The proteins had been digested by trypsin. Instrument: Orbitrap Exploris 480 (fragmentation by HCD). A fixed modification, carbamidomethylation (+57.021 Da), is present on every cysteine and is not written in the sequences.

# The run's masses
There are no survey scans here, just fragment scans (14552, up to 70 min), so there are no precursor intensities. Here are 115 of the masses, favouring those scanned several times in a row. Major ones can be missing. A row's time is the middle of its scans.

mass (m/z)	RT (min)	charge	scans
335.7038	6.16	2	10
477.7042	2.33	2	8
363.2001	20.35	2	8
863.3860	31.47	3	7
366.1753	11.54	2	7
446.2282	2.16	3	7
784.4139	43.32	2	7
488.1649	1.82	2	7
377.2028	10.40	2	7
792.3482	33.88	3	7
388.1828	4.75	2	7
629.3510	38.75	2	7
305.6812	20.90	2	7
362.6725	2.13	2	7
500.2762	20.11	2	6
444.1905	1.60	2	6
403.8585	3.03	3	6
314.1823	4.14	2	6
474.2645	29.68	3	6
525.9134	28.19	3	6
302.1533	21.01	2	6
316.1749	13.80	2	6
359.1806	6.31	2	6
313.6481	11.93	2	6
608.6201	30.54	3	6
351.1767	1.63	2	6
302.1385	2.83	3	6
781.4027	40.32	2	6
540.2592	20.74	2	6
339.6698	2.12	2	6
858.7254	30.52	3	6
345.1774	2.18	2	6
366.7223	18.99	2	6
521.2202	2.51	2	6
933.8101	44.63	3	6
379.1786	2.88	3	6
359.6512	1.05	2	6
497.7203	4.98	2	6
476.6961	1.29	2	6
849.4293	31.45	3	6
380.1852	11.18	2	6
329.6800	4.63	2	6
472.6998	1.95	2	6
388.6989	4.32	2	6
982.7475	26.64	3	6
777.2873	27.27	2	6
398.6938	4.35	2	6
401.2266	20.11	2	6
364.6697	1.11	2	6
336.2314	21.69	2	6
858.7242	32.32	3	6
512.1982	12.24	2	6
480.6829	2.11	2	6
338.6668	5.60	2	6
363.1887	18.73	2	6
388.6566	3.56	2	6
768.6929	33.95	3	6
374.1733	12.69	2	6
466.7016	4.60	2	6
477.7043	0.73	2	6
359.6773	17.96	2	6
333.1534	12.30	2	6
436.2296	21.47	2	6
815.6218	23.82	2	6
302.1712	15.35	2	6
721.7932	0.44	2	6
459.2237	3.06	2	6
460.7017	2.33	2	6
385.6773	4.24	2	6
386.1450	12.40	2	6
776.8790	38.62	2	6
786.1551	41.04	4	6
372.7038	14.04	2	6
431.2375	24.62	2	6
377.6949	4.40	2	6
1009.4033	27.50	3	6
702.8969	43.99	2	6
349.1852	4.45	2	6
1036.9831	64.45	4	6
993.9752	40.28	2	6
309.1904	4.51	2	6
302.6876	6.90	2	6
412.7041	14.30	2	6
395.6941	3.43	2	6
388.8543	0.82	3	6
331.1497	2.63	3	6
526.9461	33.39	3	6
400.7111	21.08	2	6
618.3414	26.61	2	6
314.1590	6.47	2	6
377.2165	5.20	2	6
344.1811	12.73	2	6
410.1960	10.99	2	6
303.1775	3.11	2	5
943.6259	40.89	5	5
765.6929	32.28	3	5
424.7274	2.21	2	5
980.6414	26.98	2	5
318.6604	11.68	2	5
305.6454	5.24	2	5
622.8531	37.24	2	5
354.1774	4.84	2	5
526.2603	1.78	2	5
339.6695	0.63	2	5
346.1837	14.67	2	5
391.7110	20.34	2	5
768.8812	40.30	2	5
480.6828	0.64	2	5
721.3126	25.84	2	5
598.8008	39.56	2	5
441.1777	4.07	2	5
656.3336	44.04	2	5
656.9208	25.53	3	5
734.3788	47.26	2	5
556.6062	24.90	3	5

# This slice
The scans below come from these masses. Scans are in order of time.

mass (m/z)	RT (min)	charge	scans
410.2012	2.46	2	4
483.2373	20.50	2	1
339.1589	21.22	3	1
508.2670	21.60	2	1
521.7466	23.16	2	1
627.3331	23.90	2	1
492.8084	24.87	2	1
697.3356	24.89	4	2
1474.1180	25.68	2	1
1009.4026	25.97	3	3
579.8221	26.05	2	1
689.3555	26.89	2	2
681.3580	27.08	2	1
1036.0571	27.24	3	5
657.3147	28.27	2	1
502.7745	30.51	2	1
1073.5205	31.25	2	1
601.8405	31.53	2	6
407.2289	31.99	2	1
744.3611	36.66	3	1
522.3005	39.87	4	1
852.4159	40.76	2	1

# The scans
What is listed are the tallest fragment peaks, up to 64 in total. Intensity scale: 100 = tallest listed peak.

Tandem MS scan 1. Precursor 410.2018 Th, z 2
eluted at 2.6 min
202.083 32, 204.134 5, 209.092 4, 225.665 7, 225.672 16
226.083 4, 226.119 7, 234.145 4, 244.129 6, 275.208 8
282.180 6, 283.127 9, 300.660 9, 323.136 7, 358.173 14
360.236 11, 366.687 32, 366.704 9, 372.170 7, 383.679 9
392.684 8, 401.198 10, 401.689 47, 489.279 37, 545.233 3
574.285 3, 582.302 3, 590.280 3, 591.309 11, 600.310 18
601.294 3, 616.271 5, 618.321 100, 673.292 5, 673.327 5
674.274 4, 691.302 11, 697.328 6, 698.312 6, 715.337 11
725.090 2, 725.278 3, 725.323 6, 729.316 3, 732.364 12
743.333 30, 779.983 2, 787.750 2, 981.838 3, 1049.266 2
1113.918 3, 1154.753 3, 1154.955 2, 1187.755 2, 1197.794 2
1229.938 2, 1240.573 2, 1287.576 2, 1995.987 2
Fragment assignments: 202.08 = b2, 204.13 = y2, 300.66 = y5-H2O^2+, 358.17 = y6-NH3^2+, 360.24 = y3, 366.69 = y6^2+, 401.20 = p-H2O^2+, 401.69 = p-NH3^2+, 489.28 = y4, 600.31 = y5-H2O, 601.29 = y5-NH3, 616.27 = b5, 618.32 = y5, 673.29 = b6, 715.34 = y6-NH3, 732.36 = y6
Top hit: SNEERGK - confident

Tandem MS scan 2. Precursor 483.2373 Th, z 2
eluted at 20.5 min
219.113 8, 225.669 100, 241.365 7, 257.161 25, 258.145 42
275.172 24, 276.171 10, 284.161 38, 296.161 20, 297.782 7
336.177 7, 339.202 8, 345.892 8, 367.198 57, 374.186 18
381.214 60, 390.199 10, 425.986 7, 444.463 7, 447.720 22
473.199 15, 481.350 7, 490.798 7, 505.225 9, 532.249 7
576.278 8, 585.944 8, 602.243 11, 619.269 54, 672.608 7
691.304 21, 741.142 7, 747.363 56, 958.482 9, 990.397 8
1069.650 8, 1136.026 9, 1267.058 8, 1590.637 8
Fragment assignments: 219.11 = b2, 257.16 = y2-H2O, 258.15 = y2-NH3, 275.17 = y2, 374.19 = y6^2+, 390.20 = y3, 447.72 = y7^2+, 473.20 = KNDD internal, 505.23 = y4, 576.28 = b5, 602.24 = y5-NH3, 619.27 = y5, 691.30 = b6, 747.36 = y6
Top hit: AFKNDDQK - confident

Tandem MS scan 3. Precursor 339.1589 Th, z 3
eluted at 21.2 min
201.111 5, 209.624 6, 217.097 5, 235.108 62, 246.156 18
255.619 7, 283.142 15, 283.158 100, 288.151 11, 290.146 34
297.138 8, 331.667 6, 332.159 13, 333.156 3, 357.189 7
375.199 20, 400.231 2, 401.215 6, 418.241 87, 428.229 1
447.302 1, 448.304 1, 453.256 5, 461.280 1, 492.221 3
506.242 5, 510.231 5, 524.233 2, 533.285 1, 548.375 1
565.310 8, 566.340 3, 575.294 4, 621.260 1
Fragment assignments: 246.16 = y2, 255.62 = b4^2+, 333.16 = p-H2O^3+, 357.19 = y3-H2O, 375.20 = y3, 492.22 = b4-H2O, 506.24 = y4, 510.23 = b4, 621.26 = y5
Top hit: HKEDMEAR - fairly confident

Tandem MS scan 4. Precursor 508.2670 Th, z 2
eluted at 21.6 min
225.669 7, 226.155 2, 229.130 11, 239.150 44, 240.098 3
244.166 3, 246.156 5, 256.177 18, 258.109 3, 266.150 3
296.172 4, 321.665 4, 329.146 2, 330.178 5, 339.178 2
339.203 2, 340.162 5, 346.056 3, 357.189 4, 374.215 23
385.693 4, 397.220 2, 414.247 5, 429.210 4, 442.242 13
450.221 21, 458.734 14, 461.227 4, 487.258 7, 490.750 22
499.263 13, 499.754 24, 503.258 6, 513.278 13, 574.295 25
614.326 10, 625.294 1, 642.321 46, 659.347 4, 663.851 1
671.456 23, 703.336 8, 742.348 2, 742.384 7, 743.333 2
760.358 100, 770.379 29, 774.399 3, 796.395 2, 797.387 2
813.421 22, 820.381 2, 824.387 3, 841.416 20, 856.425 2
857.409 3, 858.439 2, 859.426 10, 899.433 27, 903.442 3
Fragment assignments: 229.13 = y2-NH3, 239.15 = b2-NH3, 240.10 = EQ-H2O internal, 246.16 = y2, 256.18 = b2, 258.11 = EQ internal, 296.17 = b3-NH3, 321.67 = b6^2+, 329.15 = AEQ internal, 357.19 = y3-NH3, 374.22 = y3, 385.69 = b7^2+, 414.25 = a4, 442.24 = b4, 450.22 = y8-NH3^2+, 458.73 = y8^2+, 499.26 = p-H2O^2+, 499.75 = p-NH3^2+, 503.26 = y4, 513.28 = b5, 574.30 = y5, 614.33 = a6, 625.29 = b6-NH3, 642.32 = b6, 703.34 = y6, 742.35 = y7-H2O, 742.38 = a7, 743.33 = y7-NH3, 760.36 = y7, 770.38 = b7, 813.42 = a8, 824.39 = b8-NH3, 841.42 = b8, 899.43 = y8-NH3
Top hit: VRGEAEQAR - confident

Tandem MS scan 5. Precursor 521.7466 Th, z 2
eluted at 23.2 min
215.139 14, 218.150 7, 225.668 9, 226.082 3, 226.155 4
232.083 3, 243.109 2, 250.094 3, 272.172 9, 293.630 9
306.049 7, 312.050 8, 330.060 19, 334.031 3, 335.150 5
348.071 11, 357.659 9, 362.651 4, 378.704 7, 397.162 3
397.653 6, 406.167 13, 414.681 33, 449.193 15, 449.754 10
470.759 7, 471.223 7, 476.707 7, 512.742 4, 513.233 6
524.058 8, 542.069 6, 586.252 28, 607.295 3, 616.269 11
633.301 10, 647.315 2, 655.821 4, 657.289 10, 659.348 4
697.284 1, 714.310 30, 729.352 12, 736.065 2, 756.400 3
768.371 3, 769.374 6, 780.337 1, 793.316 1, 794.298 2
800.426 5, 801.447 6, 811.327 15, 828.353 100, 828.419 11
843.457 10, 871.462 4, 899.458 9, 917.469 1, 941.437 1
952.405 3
Fragment assignments: 215.14 = b2, 243.11 = NGA internal, 293.63 = y4^2+, 335.15 = y2, 357.66 = y6^2+, 406.17 = y7-NH3^2+, 414.68 = y7^2+, 449.19 = y3, 471.22 = y8^2+, 512.74 = p-H2O^2+, 513.23 = p-NH3^2+, 586.25 = y4, 657.29 = y5, 697.28 = y6-NH3, 714.31 = y6, 811.33 = y7-NH3, 828.35 = y7, 941.44 = y8
Top hit: TINGAHNCR - confident

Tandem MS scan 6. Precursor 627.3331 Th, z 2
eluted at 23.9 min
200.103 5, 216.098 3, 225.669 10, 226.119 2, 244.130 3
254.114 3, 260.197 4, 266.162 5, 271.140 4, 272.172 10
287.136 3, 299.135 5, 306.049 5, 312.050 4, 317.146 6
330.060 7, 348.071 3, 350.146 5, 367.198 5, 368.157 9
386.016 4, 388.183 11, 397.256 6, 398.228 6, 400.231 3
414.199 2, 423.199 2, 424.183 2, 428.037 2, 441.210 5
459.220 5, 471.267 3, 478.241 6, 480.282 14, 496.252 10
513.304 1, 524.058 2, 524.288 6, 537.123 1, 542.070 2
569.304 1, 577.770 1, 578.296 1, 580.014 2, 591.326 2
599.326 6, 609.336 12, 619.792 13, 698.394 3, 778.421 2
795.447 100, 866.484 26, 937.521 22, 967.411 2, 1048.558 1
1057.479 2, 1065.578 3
Fragment assignments: 200.10 = QA internal, 216.10 = SQ internal, 226.12 = QP internal, 271.14 = QAA internal, 272.17 = y2, 287.14 = SQA internal, 299.14 = b3-H2O, 317.15 = b3, 388.18 = b4, 398.23 = y7^2+, 400.23 = y3, 441.21 = b5-H2O, 459.22 = b5, 471.27 = y4, 599.33 = y5, 698.39 = y6, 778.42 = y7-NH3, 795.45 = y7, 866.48 = y8, 937.52 = y9, 1048.56 = y10-NH3, 1065.58 = y10
Top hit: TSQAAPVQAQPR - confident

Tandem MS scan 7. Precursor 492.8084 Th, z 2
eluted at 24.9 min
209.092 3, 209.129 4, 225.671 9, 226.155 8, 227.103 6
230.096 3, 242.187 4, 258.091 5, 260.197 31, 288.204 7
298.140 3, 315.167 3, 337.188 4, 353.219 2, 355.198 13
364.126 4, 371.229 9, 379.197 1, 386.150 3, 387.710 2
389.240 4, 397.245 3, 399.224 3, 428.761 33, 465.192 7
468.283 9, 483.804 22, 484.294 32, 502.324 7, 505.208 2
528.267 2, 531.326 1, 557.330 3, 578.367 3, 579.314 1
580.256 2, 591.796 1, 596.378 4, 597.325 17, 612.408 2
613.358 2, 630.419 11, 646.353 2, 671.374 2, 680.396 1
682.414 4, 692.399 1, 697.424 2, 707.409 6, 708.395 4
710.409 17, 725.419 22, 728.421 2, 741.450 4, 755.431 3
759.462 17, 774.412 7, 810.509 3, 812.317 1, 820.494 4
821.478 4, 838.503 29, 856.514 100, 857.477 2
Fragment assignments: 209.09 = PE-H2O internal, 209.13 = b2-NH3, 226.16 = b2, 227.10 = PE internal, 242.19 = y2-H2O, 260.20 = y2, 337.19 = b3-H2O, 355.20 = b3, 371.23 = y3-H2O, 389.24 = y3, 428.76 = y7^2+, 468.28 = PEKL internal, 483.80 = p-H2O^2+, 484.29 = p-NH3^2+, 502.32 = y4, 578.37 = b5-H2O, 596.38 = b5, 597.33 = PEKLE internal, 612.41 = y5-H2O, 630.42 = y5, 697.42 = a6, 707.41 = b6-H2O, 708.40 = b6-NH3, 710.41 = PEKLEL internal, 725.42 = b6, 741.45 = y6-H2O, 759.46 = y6, 810.51 = a7, 820.49 = b7-H2O, 821.48 = b7-NH3, 838.50 = b7, 856.51 = y7
Top hit: KPEKLELK - confident

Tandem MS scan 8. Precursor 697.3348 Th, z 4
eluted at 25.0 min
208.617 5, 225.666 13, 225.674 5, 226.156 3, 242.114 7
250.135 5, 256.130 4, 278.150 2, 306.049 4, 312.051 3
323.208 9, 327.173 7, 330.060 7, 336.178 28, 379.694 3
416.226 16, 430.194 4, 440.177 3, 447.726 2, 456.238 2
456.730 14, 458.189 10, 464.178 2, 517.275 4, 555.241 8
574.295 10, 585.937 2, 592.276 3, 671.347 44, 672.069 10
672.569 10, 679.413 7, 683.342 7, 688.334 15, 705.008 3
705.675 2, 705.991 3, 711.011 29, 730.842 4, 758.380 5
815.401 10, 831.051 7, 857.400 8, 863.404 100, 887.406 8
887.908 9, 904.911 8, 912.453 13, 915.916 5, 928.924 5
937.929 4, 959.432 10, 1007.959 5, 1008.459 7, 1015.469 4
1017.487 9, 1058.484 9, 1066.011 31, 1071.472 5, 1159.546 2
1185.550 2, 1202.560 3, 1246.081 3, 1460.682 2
Fragment assignments: 208.62 = y4^2+, 226.16 = PK internal, 242.11 = SPG internal, 250.14 = y5-H2O^2+, 256.13 = PGT internal, 278.15 = b3-H2O, 323.21 = PPK internal, 327.17 = y7-H2O^2+, 336.18 = y7^2+, 379.69 = y8^2+, 416.23 = y4, 447.73 = y10-H2O^2+, 456.73 = y10^2+, 458.19 = PSSGE internal, 517.28 = y5, 555.24 = PPSSGE internal, 574.30 = y6, 671.35 = y7, 672.07 = y28^4+, 688.33 = b14-H2O^2+, 705.99 = b22^3+, 711.01 = y22^3+, 758.38 = y8, 815.40 = y9, 831.05 = y26^3+, 863.40 = y27^3+, 904.91 = y19^2+, 912.45 = y10, 928.92 = b19-H2O^2+, 937.93 = b19^2+, 1017.49 = y21^2+, 1058.48 = b22^2+, 1066.01 = y22^2+, 1202.56 = y25^2+, 1246.08 = y26^2+
Top hit: TPPSSGEPPKSGDRSGYSSPGSPGTPGSR - fairly confident

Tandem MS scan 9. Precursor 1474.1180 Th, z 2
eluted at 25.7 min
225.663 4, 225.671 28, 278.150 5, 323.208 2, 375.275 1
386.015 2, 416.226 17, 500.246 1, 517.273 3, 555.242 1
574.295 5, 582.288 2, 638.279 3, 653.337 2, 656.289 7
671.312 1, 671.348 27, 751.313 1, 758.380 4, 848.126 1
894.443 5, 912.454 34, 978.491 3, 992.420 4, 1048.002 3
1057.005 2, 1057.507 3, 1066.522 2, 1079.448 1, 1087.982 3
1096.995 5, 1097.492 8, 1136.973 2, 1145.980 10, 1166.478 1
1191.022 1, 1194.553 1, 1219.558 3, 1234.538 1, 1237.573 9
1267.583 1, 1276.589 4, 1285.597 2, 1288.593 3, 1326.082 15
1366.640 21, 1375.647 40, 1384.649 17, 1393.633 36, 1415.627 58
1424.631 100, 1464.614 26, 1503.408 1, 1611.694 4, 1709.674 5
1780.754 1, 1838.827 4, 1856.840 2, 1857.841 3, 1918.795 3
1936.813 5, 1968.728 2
Fragment assignments: 278.15 = b3-H2O, 323.21 = PPK internal, 416.23 = y4, 500.25 = y5-NH3, 517.27 = y5, 555.24 = PPSSGE internal, 574.30 = y6, 582.29 = PPKSGD internal, 638.28 = b7-H2O, 653.34 = y7-H2O, 656.29 = b7, 671.35 = y7, 758.38 = y8, 894.44 = y10-H2O, 912.45 = y10, 978.49 = b10, 1079.45 = y11, 1097.00 = y22-H3PO4^2+, 1097.49 = y22-H3PO4^2+ 13C, 1136.97 = y22-H2O^2+, 1145.98 = y22^2+, 1166.48 = y12, 1219.56 = b13-H2O, 1237.57 = b13, 1288.59 = y14-H3PO4, 1424.63 = p-H3PO4^2+, 1464.61 = p-H2O^2+, 1611.69 = y16-H3PO4, 1709.67 = y16, 1780.75 = b17, 1936.81 = b19-H3PO4
Top hit: TPPSSGEPPKSGDRS(ph)GYSS(ph)PGSPGTPGSR with an M+1 precursor - leaning; or TPPSSGEPPKSGDRS(ph)GYSSPGS(ph)PGTPGSR with an M+1 precursor - doubtful

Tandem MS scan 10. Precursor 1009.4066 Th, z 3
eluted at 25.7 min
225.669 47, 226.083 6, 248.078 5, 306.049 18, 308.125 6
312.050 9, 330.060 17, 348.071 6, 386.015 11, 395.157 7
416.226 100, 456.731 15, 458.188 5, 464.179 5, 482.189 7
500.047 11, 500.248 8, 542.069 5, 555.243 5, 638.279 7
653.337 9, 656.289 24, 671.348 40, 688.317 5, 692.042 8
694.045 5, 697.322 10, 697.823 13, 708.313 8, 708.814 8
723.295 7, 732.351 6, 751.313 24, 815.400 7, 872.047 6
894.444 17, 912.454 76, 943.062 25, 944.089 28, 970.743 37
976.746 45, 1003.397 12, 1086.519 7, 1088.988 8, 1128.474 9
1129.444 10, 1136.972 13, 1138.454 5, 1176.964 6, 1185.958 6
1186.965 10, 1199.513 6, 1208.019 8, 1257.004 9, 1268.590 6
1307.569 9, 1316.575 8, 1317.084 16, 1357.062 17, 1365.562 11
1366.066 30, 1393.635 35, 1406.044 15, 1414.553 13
Fragment assignments: 308.13 = GYS internal, 395.16 = GYSS internal, 416.23 = y4, 456.73 = y10^2+, 500.25 = y11^2+, 638.28 = b7-H3PO4, 653.34 = y7-H2O, 671.35 = y7, 688.32 = y15-H3PO4^2+, 815.40 = y9, 894.44 = y10-H2O, 912.45 = y10, 976.75 = p-H3PO4^3+, 1003.40 = p-H2O^3+, 1086.52 = y12, 1129.44 = b22-H3PO4^2+, 1136.97 = y22-H2O^2+, 1257.00 = b25-H3PO4^2+, 1365.56 = y27-H3PO4^2+, 1366.07 = y27-H3PO4^2+ 13C, 1406.04 = y27-NH3^2+, 1414.55 = y27^2+
Top hit: TPPSS(ph)GEPPKS(ph)GDRS(ph)GYSSPGSPGTPGSR - doubtful; or TPPS(ph)SGEPPKS(ph)GDRS(ph)GYSSPGSPGTPGSR - doubtful; or TPPSS(ph)GEPPKS(ph)GDRSGYSS(ph)PGSPGTPGSR - doubtful; or TPPSS(ph)GEPPKS(ph)GDRSGY(ph)SSPGSPGTPGSR - doubtful

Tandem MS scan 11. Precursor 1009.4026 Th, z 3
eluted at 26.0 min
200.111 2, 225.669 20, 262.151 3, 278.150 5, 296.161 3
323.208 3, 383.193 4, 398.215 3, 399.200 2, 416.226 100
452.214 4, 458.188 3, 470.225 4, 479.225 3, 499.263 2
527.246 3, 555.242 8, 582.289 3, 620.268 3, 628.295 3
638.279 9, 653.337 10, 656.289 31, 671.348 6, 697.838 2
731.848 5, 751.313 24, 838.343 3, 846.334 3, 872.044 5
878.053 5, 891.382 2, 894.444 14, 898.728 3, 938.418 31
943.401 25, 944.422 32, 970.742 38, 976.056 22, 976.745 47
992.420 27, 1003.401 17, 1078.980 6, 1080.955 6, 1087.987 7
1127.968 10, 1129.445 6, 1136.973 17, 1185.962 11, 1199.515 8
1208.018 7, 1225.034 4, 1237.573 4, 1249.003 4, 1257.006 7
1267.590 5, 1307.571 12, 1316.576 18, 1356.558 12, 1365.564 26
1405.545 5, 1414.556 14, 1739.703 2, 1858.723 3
Fragment assignments: 262.15 = y2, 278.15 = b3-H2O, 296.16 = b3, 323.21 = PPK internal, 383.19 = b4, 398.22 = y4-H2O, 399.20 = y4-NH3, 416.23 = y4, 452.21 = b5-H2O, 458.19 = PSSGE internal, 470.23 = b5, 499.26 = y5-H3PO4, 527.25 = b6, 555.24 = PPSSGE internal, 582.29 = PPKSGD internal, 628.30 = a7, 638.28 = b7-H2O, 653.34 = y7-H3PO4, 656.29 = b7, 731.85 = b15-H3PO4^2+, 751.31 = y7, 838.34 = y8, 846.33 = y16-H3PO4^2+, 894.44 = y10-H3PO4, 976.75 = p-H3PO4^3+, 992.42 = y10, 1003.40 = p-H2O^3+, 1129.45 = b22-H2O^2+, 1136.97 = y22-H3PO4^2+, 1185.96 = y22^2+, 1237.57 = b13, 1257.01 = b25-H3PO4^2+, 1365.56 = y27-H3PO4^2+, 1405.55 = y27-H2O^2+, 1414.56 = y27^2+
Top hit: TPPSSGEPPKSGDRS(ph)GYSS(ph)PGSPGT(ph)PGSR - tentative; or TPPSSGEPPKSGDRSGY(ph)SS(ph)PGSPGT(ph)PGSR - doubtful; or TPPSSGEPPKSGDRS(ph)GYS(ph)SPGSPGT(ph)PGSR - doubtful; or TPPSSGEPPKSGDRS(ph)GY(ph)SSPGSPGT(ph)PGSR - doubtful

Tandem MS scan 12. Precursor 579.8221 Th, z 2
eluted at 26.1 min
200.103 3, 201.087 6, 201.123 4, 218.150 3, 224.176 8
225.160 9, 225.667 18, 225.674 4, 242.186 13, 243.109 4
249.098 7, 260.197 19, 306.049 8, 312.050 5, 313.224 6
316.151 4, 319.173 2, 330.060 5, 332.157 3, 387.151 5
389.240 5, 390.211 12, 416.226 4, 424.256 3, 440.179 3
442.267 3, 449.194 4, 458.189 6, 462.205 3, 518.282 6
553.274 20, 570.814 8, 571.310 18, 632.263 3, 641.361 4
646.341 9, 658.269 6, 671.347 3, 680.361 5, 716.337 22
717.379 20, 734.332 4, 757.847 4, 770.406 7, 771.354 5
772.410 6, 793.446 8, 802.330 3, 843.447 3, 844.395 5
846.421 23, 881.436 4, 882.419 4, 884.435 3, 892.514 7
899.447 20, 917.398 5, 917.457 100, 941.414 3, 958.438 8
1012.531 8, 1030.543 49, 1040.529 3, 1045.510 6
Fragment assignments: 200.10 = AQ internal, 201.09 = AE internal, 224.18 = b2-H2O, 225.16 = b2-NH3, 242.19 = b2, 260.20 = y2, 313.22 = b3, 387.15 = QEE internal, 389.24 = y3, 424.26 = b4-H2O, 442.27 = b4, 458.19 = EAQE internal, 518.28 = y4, 570.81 = p-H2O^2+, 571.31 = p-NH3^2+, 641.36 = b6, 646.34 = y5, 717.38 = y6, 770.41 = b7, 846.42 = y7, 881.44 = b8-H2O, 882.42 = b8-NH3, 899.45 = b8, 917.46 = y8, 1012.53 = b9, 1030.54 = y9
Top hit: KLAEAQEELK - confident

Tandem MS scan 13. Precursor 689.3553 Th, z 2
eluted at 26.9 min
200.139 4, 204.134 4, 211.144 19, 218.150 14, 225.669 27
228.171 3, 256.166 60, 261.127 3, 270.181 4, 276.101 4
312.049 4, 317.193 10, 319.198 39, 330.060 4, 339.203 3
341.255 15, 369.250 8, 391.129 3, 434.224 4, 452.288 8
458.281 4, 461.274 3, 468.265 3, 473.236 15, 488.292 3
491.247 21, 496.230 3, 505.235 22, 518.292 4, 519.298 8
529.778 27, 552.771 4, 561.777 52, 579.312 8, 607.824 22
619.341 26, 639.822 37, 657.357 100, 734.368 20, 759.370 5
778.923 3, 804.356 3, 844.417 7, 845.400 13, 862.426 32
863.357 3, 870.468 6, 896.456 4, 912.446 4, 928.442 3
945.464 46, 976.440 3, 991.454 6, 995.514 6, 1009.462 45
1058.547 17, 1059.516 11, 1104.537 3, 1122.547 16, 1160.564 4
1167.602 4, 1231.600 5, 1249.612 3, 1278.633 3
Fragment assignments: 200.14 = y2-H2O, 218.15 = y2, 228.17 = a3, 256.17 = b3, 261.13 = IM(ox) internal, 270.18 = GVI internal, 276.10 = M(ox)Q internal, 319.20 = y3, 341.26 = a4, 369.25 = b4, 391.13 = M(ox)QD internal, 434.22 = y4, 452.29 = b5-CH4SO, 473.24 = y5-H2O, 491.25 = y5, 496.23 = y9-H2O^2+, 505.24 = y9^2+, 529.78 = y10-CH4SO^2+, 552.77 = y10-H2O^2+, 561.78 = y10^2+, 607.82 = y12-CH4SO^2+, 619.34 = y6, 639.82 = y12^2+, 657.36 = p-CH4SO^2+, 734.37 = y7, 759.37 = b7, 844.42 = y8-H2O, 845.40 = y8-NH3, 862.43 = y8, 945.46 = y9-CH4SO, 991.45 = y9-H2O, 995.51 = b10-CH4SO, 1009.46 = y9, 1058.55 = y10-CH4SO, 1059.52 = b10, 1104.54 = y10-H2O, 1122.55 = y10, 1160.56 = b11, 1167.60 = b12-CH4SO, 1231.60 = b12, 1278.63 = y12
Top hit: VGVIM(ox)QDKGDTAK - confident

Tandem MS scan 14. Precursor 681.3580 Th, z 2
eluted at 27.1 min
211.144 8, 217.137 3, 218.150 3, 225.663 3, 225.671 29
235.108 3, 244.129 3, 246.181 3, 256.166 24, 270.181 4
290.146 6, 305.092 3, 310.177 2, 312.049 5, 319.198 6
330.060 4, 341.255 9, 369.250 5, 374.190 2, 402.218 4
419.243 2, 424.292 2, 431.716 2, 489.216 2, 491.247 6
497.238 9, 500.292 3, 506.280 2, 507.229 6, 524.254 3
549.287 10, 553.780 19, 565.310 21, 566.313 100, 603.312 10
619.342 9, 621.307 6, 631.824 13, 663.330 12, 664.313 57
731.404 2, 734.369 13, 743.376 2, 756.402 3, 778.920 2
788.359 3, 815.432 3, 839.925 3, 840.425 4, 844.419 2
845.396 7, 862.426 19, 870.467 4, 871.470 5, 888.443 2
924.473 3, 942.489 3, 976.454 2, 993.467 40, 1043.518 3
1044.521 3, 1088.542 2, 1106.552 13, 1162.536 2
Against scan 13, the neutral mass is about 15.99 Da lighter. Recurring here: that scan's b3, b4, y2, y3, y5, y6, y7 and y8. Shifted by that mass, divided by the ion's charge: that scan's b7 to 743.38, b10 to 1043.52, y9 to 993.47, y9^2+ to 497.24, y10 to 1106.55.
Fragment assignments: 218.15 = y2, 256.17 = b3, 270.18 = GVI internal, 310.18 = y6^2+, 319.20 = y3, 341.26 = a4, 369.25 = b4, 431.72 = y8^2+, 491.25 = y5, 497.24 = y9^2+, 500.29 = b5, 553.78 = y10^2+, 603.31 = y11^2+, 619.34 = y6, 631.82 = y12^2+, 734.37 = y7, 743.38 = b7, 844.42 = y8-H2O, 845.40 = y8-NH3, 862.43 = y8, 871.47 = b8, 993.47 = y9, 1043.52 = b10, 1044.52 = b10 13C, 1088.54 = y10-H2O, 1106.55 = y10
Top hit: VGVIMQDKGDTAK - confident

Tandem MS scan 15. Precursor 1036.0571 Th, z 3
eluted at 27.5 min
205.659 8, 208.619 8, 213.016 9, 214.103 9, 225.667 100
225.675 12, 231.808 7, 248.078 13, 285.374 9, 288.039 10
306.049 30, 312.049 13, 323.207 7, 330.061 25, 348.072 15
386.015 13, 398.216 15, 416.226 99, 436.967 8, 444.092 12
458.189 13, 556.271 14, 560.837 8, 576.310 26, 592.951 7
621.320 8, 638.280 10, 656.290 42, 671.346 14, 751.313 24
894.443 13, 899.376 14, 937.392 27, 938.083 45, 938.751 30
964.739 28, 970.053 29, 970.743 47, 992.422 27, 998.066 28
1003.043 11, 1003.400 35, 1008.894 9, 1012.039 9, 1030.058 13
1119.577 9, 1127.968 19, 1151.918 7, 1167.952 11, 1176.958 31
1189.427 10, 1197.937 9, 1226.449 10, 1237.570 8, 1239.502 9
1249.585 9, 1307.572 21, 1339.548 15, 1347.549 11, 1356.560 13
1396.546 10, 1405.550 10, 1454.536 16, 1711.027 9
Fragment assignments: 208.62 = y4^2+, 323.21 = PPK internal, 398.22 = y4-H2O, 416.23 = y4, 458.19 = PSSGE internal, 638.28 = b7-H2O, 656.29 = b7, 751.31 = y7, 894.44 = y10-H3PO4, 992.42 = y10, 1003.40 = p-H3PO4^3+, 1008.89 = b19-H3PO4^2+, 1030.06 = p-H2O^3+, 1176.96 = y22-H3PO4^2+, 1237.57 = b13, 1405.55 = y27-H3PO4^2+, 1454.54 = y27^2+
Top hit: TPPSSGEPPKSGDRSGY(ph)S(ph)S(ph)PGSPGT(ph)PGSR - doubtful; or TPPSSGEPPKSGDRS(ph)GYS(ph)S(ph)PGSPGT(ph)PGSR - doubtful; or TPPSSGEPPKSGDRS(ph)GY(ph)SS(ph)PGSPGT(ph)PGSR - doubtful

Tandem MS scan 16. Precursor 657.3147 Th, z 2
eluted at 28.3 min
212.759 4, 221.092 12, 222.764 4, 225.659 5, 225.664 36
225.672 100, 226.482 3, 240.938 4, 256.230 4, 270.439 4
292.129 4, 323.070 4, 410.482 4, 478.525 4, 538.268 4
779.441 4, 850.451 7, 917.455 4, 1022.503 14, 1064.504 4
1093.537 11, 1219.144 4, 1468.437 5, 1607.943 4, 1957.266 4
Fragment assignments: 221.09 = b2, 292.13 = b3, 538.27 = y11-H2O^2+, 850.45 = y8, 1022.50 = y10, 1093.54 = y11
Top hit: GYAGDTATTSEIK - fairly confident

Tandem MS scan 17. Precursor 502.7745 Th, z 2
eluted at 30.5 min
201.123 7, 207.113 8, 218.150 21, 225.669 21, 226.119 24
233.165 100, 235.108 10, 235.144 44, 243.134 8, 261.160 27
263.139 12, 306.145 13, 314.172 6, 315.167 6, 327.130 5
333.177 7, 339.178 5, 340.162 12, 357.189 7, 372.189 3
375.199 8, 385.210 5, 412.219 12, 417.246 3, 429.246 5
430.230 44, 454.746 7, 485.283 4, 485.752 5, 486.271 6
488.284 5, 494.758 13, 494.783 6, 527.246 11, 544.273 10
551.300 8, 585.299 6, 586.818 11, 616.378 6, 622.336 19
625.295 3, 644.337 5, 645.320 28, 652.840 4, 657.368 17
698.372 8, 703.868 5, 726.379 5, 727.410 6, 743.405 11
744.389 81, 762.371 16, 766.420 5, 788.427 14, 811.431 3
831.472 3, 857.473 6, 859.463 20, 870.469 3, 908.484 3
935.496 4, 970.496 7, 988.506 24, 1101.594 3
Fragment assignments: 201.12 = y2-NH3, 218.15 = y2, 233.17 = a2, 261.16 = b2, 315.17 = y3-H2O, 327.13 = NPN(deam) internal, 333.18 = y3, 412.22 = y4-H2O, 430.23 = y4, 527.25 = y5-NH3, 544.27 = y5, 645.32 = y6, 726.38 = y7-H2O, 744.39 = y7, 857.47 = y8
Top hit: FIVTNPN(deam)AK - confident

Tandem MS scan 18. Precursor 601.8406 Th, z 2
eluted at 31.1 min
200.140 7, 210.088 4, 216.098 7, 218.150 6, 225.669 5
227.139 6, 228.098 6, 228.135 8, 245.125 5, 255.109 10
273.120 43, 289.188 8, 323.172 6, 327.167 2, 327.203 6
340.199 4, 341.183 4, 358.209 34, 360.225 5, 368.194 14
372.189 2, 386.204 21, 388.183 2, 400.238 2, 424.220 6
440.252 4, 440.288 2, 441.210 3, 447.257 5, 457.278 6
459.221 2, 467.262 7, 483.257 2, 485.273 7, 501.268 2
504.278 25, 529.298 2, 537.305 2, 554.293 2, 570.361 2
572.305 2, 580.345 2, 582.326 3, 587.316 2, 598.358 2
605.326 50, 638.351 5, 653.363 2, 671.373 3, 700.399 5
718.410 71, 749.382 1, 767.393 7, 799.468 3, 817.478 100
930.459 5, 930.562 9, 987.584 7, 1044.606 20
Fragment assignments: 200.14 = y2-H2O, 216.10 = b3, 218.15 = y2, 228.14 = GGI internal, 245.13 = a4, 255.11 = b4-H2O, 273.12 = b4, 289.19 = y3, 327.20 = GGIV internal, 358.21 = a5, 360.23 = y4, 368.19 = b5-H2O, 386.20 = b5, 400.24 = y9-H2O^2+, 447.26 = y5, 457.28 = a6, 467.26 = b6-H2O, 485.27 = b6, 504.28 = y6, 570.36 = a7, 580.35 = b7-H2O, 587.32 = y7-H2O, 598.36 = b7, 605.33 = y7, 700.40 = y8-H2O, 718.41 = y8, 799.47 = y9-H2O, 817.48 = y9, 930.56 = y10, 987.58 = y11, 1044.61 = y12
Top hit: SAGGIVLTGSAAAK - confident

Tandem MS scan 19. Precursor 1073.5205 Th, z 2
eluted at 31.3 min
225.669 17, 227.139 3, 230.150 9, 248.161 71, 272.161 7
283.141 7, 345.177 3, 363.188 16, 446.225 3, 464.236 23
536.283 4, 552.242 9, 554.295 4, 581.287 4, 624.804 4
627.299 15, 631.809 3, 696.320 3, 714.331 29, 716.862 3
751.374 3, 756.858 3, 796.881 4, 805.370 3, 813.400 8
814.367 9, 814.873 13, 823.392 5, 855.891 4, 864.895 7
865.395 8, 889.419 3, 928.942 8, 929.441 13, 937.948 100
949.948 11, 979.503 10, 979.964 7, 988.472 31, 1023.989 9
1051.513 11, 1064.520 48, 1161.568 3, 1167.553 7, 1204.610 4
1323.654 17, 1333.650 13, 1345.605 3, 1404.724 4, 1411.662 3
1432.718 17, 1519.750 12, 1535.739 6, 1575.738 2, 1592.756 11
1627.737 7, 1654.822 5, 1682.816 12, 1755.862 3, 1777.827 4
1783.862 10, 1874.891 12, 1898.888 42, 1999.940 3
Fragment assignments: 230.15 = y2-H2O, 248.16 = y2, 272.16 = b3, 283.14 = PGQ internal, 345.18 = y3-H2O, 363.19 = y3, 446.23 = y4-H2O, 464.24 = y4, 536.28 = b6-H2O, 552.24 = PGQGPD internal, 554.30 = b6, 627.30 = y5, 696.32 = y6-H2O, 714.33 = y6, 716.86 = b14^2+, 751.37 = b15-H2O^2+, 796.88 = y14^2+, 813.40 = y7, 823.39 = b9, 889.42 = y16^2+, 928.94 = y17-H2O^2+, 929.44 = y17-NH3^2+, 937.95 = y17^2+, 949.95 = b18^2+, 979.50 = b10, 979.96 = y18-NH3^2+, 988.47 = y18^2+, 1023.99 = y19^2+, 1064.52 = p-H2O^2+, 1167.55 = y10, 1204.61 = b12, 1323.65 = y11, 1333.65 = b13, 1404.72 = a14, 1432.72 = b14, 1519.75 = b15, 1535.74 = y13, 1575.74 = y14-NH3, 1592.76 = y14, 1654.82 = a16, 1682.82 = b16, 1755.86 = a17, 1777.83 = y16, 1783.86 = b17, 1874.89 = y17, 1898.89 = b18, 1999.94 = b19
Top hit: VATPGQGPDRPQEVSYTDTK - confident

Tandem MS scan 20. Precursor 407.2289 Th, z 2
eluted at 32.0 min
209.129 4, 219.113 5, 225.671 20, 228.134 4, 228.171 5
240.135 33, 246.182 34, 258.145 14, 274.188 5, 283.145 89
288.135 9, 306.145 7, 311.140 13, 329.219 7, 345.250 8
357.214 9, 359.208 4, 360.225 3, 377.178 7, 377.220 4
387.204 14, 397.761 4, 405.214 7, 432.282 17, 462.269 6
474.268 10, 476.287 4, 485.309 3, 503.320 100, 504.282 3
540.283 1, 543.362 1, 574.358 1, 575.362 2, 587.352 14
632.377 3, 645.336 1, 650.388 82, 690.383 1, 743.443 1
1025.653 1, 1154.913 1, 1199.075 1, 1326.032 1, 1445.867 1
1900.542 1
Fragment assignments: 219.11 = FA internal, 228.17 = y2-H2O, 240.14 = ASV-H2O internal, 246.18 = y2, 258.15 = ASV internal, 283.15 = a2, 288.14 = FAS-H2O internal, 306.15 = FAS internal, 311.14 = b2, 345.25 = y3, 357.21 = ASVV internal, 405.21 = FASV internal, 432.28 = y4, 485.31 = y5-H2O, 503.32 = y5, 632.38 = y6-H2O, 650.39 = y6
Top hit: YFASVVK - confident

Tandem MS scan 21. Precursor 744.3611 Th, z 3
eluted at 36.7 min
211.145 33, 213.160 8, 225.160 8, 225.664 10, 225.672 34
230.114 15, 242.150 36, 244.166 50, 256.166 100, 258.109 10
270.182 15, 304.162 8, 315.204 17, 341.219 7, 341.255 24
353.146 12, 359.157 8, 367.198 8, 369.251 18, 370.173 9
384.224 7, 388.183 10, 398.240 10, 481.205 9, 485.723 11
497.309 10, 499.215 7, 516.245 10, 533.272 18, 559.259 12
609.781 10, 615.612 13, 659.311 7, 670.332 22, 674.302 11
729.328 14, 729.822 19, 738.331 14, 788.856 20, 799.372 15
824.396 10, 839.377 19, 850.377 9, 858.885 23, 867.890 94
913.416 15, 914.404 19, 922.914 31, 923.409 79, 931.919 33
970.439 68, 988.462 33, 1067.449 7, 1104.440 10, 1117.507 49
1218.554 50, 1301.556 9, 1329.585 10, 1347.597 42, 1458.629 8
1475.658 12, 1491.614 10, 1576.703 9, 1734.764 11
Fragment assignments: 213.16 = VL internal, 230.11 = TQ internal, 242.15 = LQ internal, 244.17 = y2, 256.17 = b3, 258.11 = QE internal, 270.18 = GVL internal, 315.20 = y3, 341.22 = VLQ internal, 341.26 = a4, 359.16 = TQE internal, 369.25 = b4, 388.18 = QGTT internal, 398.24 = GVLQ internal, 485.72 = y8^2+, 497.31 = b5, 516.25 = y4-NH3, 533.27 = y4, 559.26 = y9^2+, 609.78 = y10^2+, 659.31 = y17^3+, 670.33 = y5, 674.30 = y11^2+, 729.33 = y12-H2O^2+, 729.82 = y12-NH3^2+, 738.33 = y12^2+, 788.86 = y13^2+, 799.37 = y6, 839.38 = y14^2+, 858.89 = y15-H2O^2+, 867.89 = y15^2+, 913.42 = y7, 922.91 = y16-H2O^2+, 923.41 = y16-NH3^2+, 931.92 = y16^2+, 970.44 = y8, 988.46 = y17^2+, 1117.51 = y9, 1218.55 = y10, 1329.59 = y11-H2O, 1347.60 = y11, 1458.63 = y12-NH3, 1475.66 = y12, 1576.70 = y13, 1734.76 = y15
Top hit: VGVLQGTTQETFGNEHW(diox)APK - fairly confident

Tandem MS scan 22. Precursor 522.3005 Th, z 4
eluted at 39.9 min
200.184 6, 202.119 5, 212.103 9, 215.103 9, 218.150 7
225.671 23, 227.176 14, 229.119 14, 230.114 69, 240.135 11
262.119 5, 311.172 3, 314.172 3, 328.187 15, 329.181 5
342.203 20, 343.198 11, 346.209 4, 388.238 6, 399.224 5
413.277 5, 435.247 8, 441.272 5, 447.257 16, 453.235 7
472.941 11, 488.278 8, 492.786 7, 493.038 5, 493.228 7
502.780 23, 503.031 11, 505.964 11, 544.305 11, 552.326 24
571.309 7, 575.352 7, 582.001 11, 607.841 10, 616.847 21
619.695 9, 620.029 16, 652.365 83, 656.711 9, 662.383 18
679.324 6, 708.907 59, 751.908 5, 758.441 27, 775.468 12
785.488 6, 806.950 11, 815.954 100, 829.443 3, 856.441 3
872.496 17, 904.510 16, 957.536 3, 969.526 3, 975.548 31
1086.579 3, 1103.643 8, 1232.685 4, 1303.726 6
Fragment assignments: 202.12 = a2, 212.10 = b2-H2O, 215.10 = DV internal, 218.15 = y2, 227.18 = LI internal, 229.12 = ID internal, 230.11 = b2, 314.17 = IAE internal, 328.19 = IDV internal, 329.18 = y3-NH3, 342.20 = LID internal, 343.20 = b3, 346.21 = y3, 388.24 = y7^2+, 399.22 = DVIA internal, 435.25 = y12^3+, 441.27 = LIDV internal, 447.26 = y4, 472.94 = y13^3+, 488.28 = y9^2+, 505.96 = y14^3+, 544.31 = y15^3+, 552.33 = y10^2+, 571.31 = b5, 575.35 = y5, 582.00 = y16^3+, 607.84 = y11-H2O^2+, 616.85 = y11^2+, 619.70 = y17^3+, 620.03 = y17^3+ 13C, 652.37 = y12^2+, 662.38 = y6, 708.91 = y13^2+, 758.44 = y14^2+, 775.47 = y7, 806.95 = y15-H2O^2+, 815.95 = y15^2+, 872.50 = y16^2+, 904.51 = y8, 957.54 = y9-H2O, 975.55 = y9, 1103.64 = y10, 1232.69 = y11, 1303.73 = y12
Top hit: TQLIDVIAEKAELSKTQAK - confident

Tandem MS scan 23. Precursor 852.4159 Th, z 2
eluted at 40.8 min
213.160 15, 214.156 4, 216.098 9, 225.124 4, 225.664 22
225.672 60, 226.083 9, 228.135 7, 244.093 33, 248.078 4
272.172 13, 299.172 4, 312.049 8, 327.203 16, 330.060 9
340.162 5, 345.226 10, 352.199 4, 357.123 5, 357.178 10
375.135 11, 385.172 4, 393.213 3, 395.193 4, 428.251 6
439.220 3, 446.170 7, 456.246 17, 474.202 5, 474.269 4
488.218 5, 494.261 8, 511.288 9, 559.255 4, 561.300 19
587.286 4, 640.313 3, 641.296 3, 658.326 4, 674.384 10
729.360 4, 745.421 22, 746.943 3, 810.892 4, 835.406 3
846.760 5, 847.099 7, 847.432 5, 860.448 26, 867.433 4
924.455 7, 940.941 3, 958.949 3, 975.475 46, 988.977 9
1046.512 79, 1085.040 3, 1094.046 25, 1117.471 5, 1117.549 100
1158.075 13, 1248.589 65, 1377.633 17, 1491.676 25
Fragment assignments: 213.16 = b2, 216.10 = NE-CO internal, 226.08 = NE-H2O internal, 228.14 = LN internal, 244.09 = NE internal, 327.20 = b3, 345.23 = y3, 357.12 = NEM-H2O internal, 357.18 = LNE internal, 375.14 = NEM internal, 428.25 = a4, 439.22 = b4-NH3, 446.17 = NEMA internal, 456.25 = b4, 474.27 = y4, 488.22 = LNEM internal, 561.30 = y5, 587.29 = b5, 640.31 = b6-H2O, 641.30 = b6-NH3, 658.33 = b6, 674.38 = y6, 729.36 = b7, 745.42 = y7, 860.45 = y8, 975.48 = y9, 1046.51 = y10, 1117.55 = y11, 1248.59 = y12, 1377.63 = y13, 1491.68 = y14
Top hit: VLNEMAADDALSEAVR - confident

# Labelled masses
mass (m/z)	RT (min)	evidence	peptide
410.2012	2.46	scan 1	SNEERGK
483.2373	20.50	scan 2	AFKNDDQK
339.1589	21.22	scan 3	HKEDMEAR
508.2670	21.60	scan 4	VRGEAEQAR
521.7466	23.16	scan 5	TINGAHNCR
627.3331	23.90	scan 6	TSQAAPVQAQPR
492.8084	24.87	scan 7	KPEKLELK
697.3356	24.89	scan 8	TPPSSGEPPKSGDRSGYSSPGSPGTPGSR
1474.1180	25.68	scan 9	TPPSSGEPPKSGDRS(ph)GYSS(ph)PGSPGTPGSR with an M+1 precursor (site uncertain)
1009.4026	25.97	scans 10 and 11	TPPSSGEPPKSGDRS(ph)GYSS(ph)PGSPGT(ph)PGSR (site uncertain)
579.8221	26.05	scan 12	KLAEAQEELK
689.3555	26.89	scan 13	VGVIM(ox)QDKGDTAK
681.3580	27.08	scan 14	VGVIMQDKGDTAK
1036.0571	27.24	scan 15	TPPSSGEPPKSGDRSGY(ph)S(ph)S(ph)PGSPGT(ph)PGSR (only a guess)
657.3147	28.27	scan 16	GYAGDTATTSEIK
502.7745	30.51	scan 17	FIVTNPN(deam)AK
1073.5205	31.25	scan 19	VATPGQGPDRPQEVSYTDTK
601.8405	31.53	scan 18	SAGGIVLTGSAAAK
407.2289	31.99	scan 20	YFASVVK
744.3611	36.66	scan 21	VGVLQGTTQETFGNEHW(diox)APK
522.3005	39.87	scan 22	TQLIDVIAEKAELSKTQAK
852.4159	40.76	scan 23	VLNEMAADDALSEAVR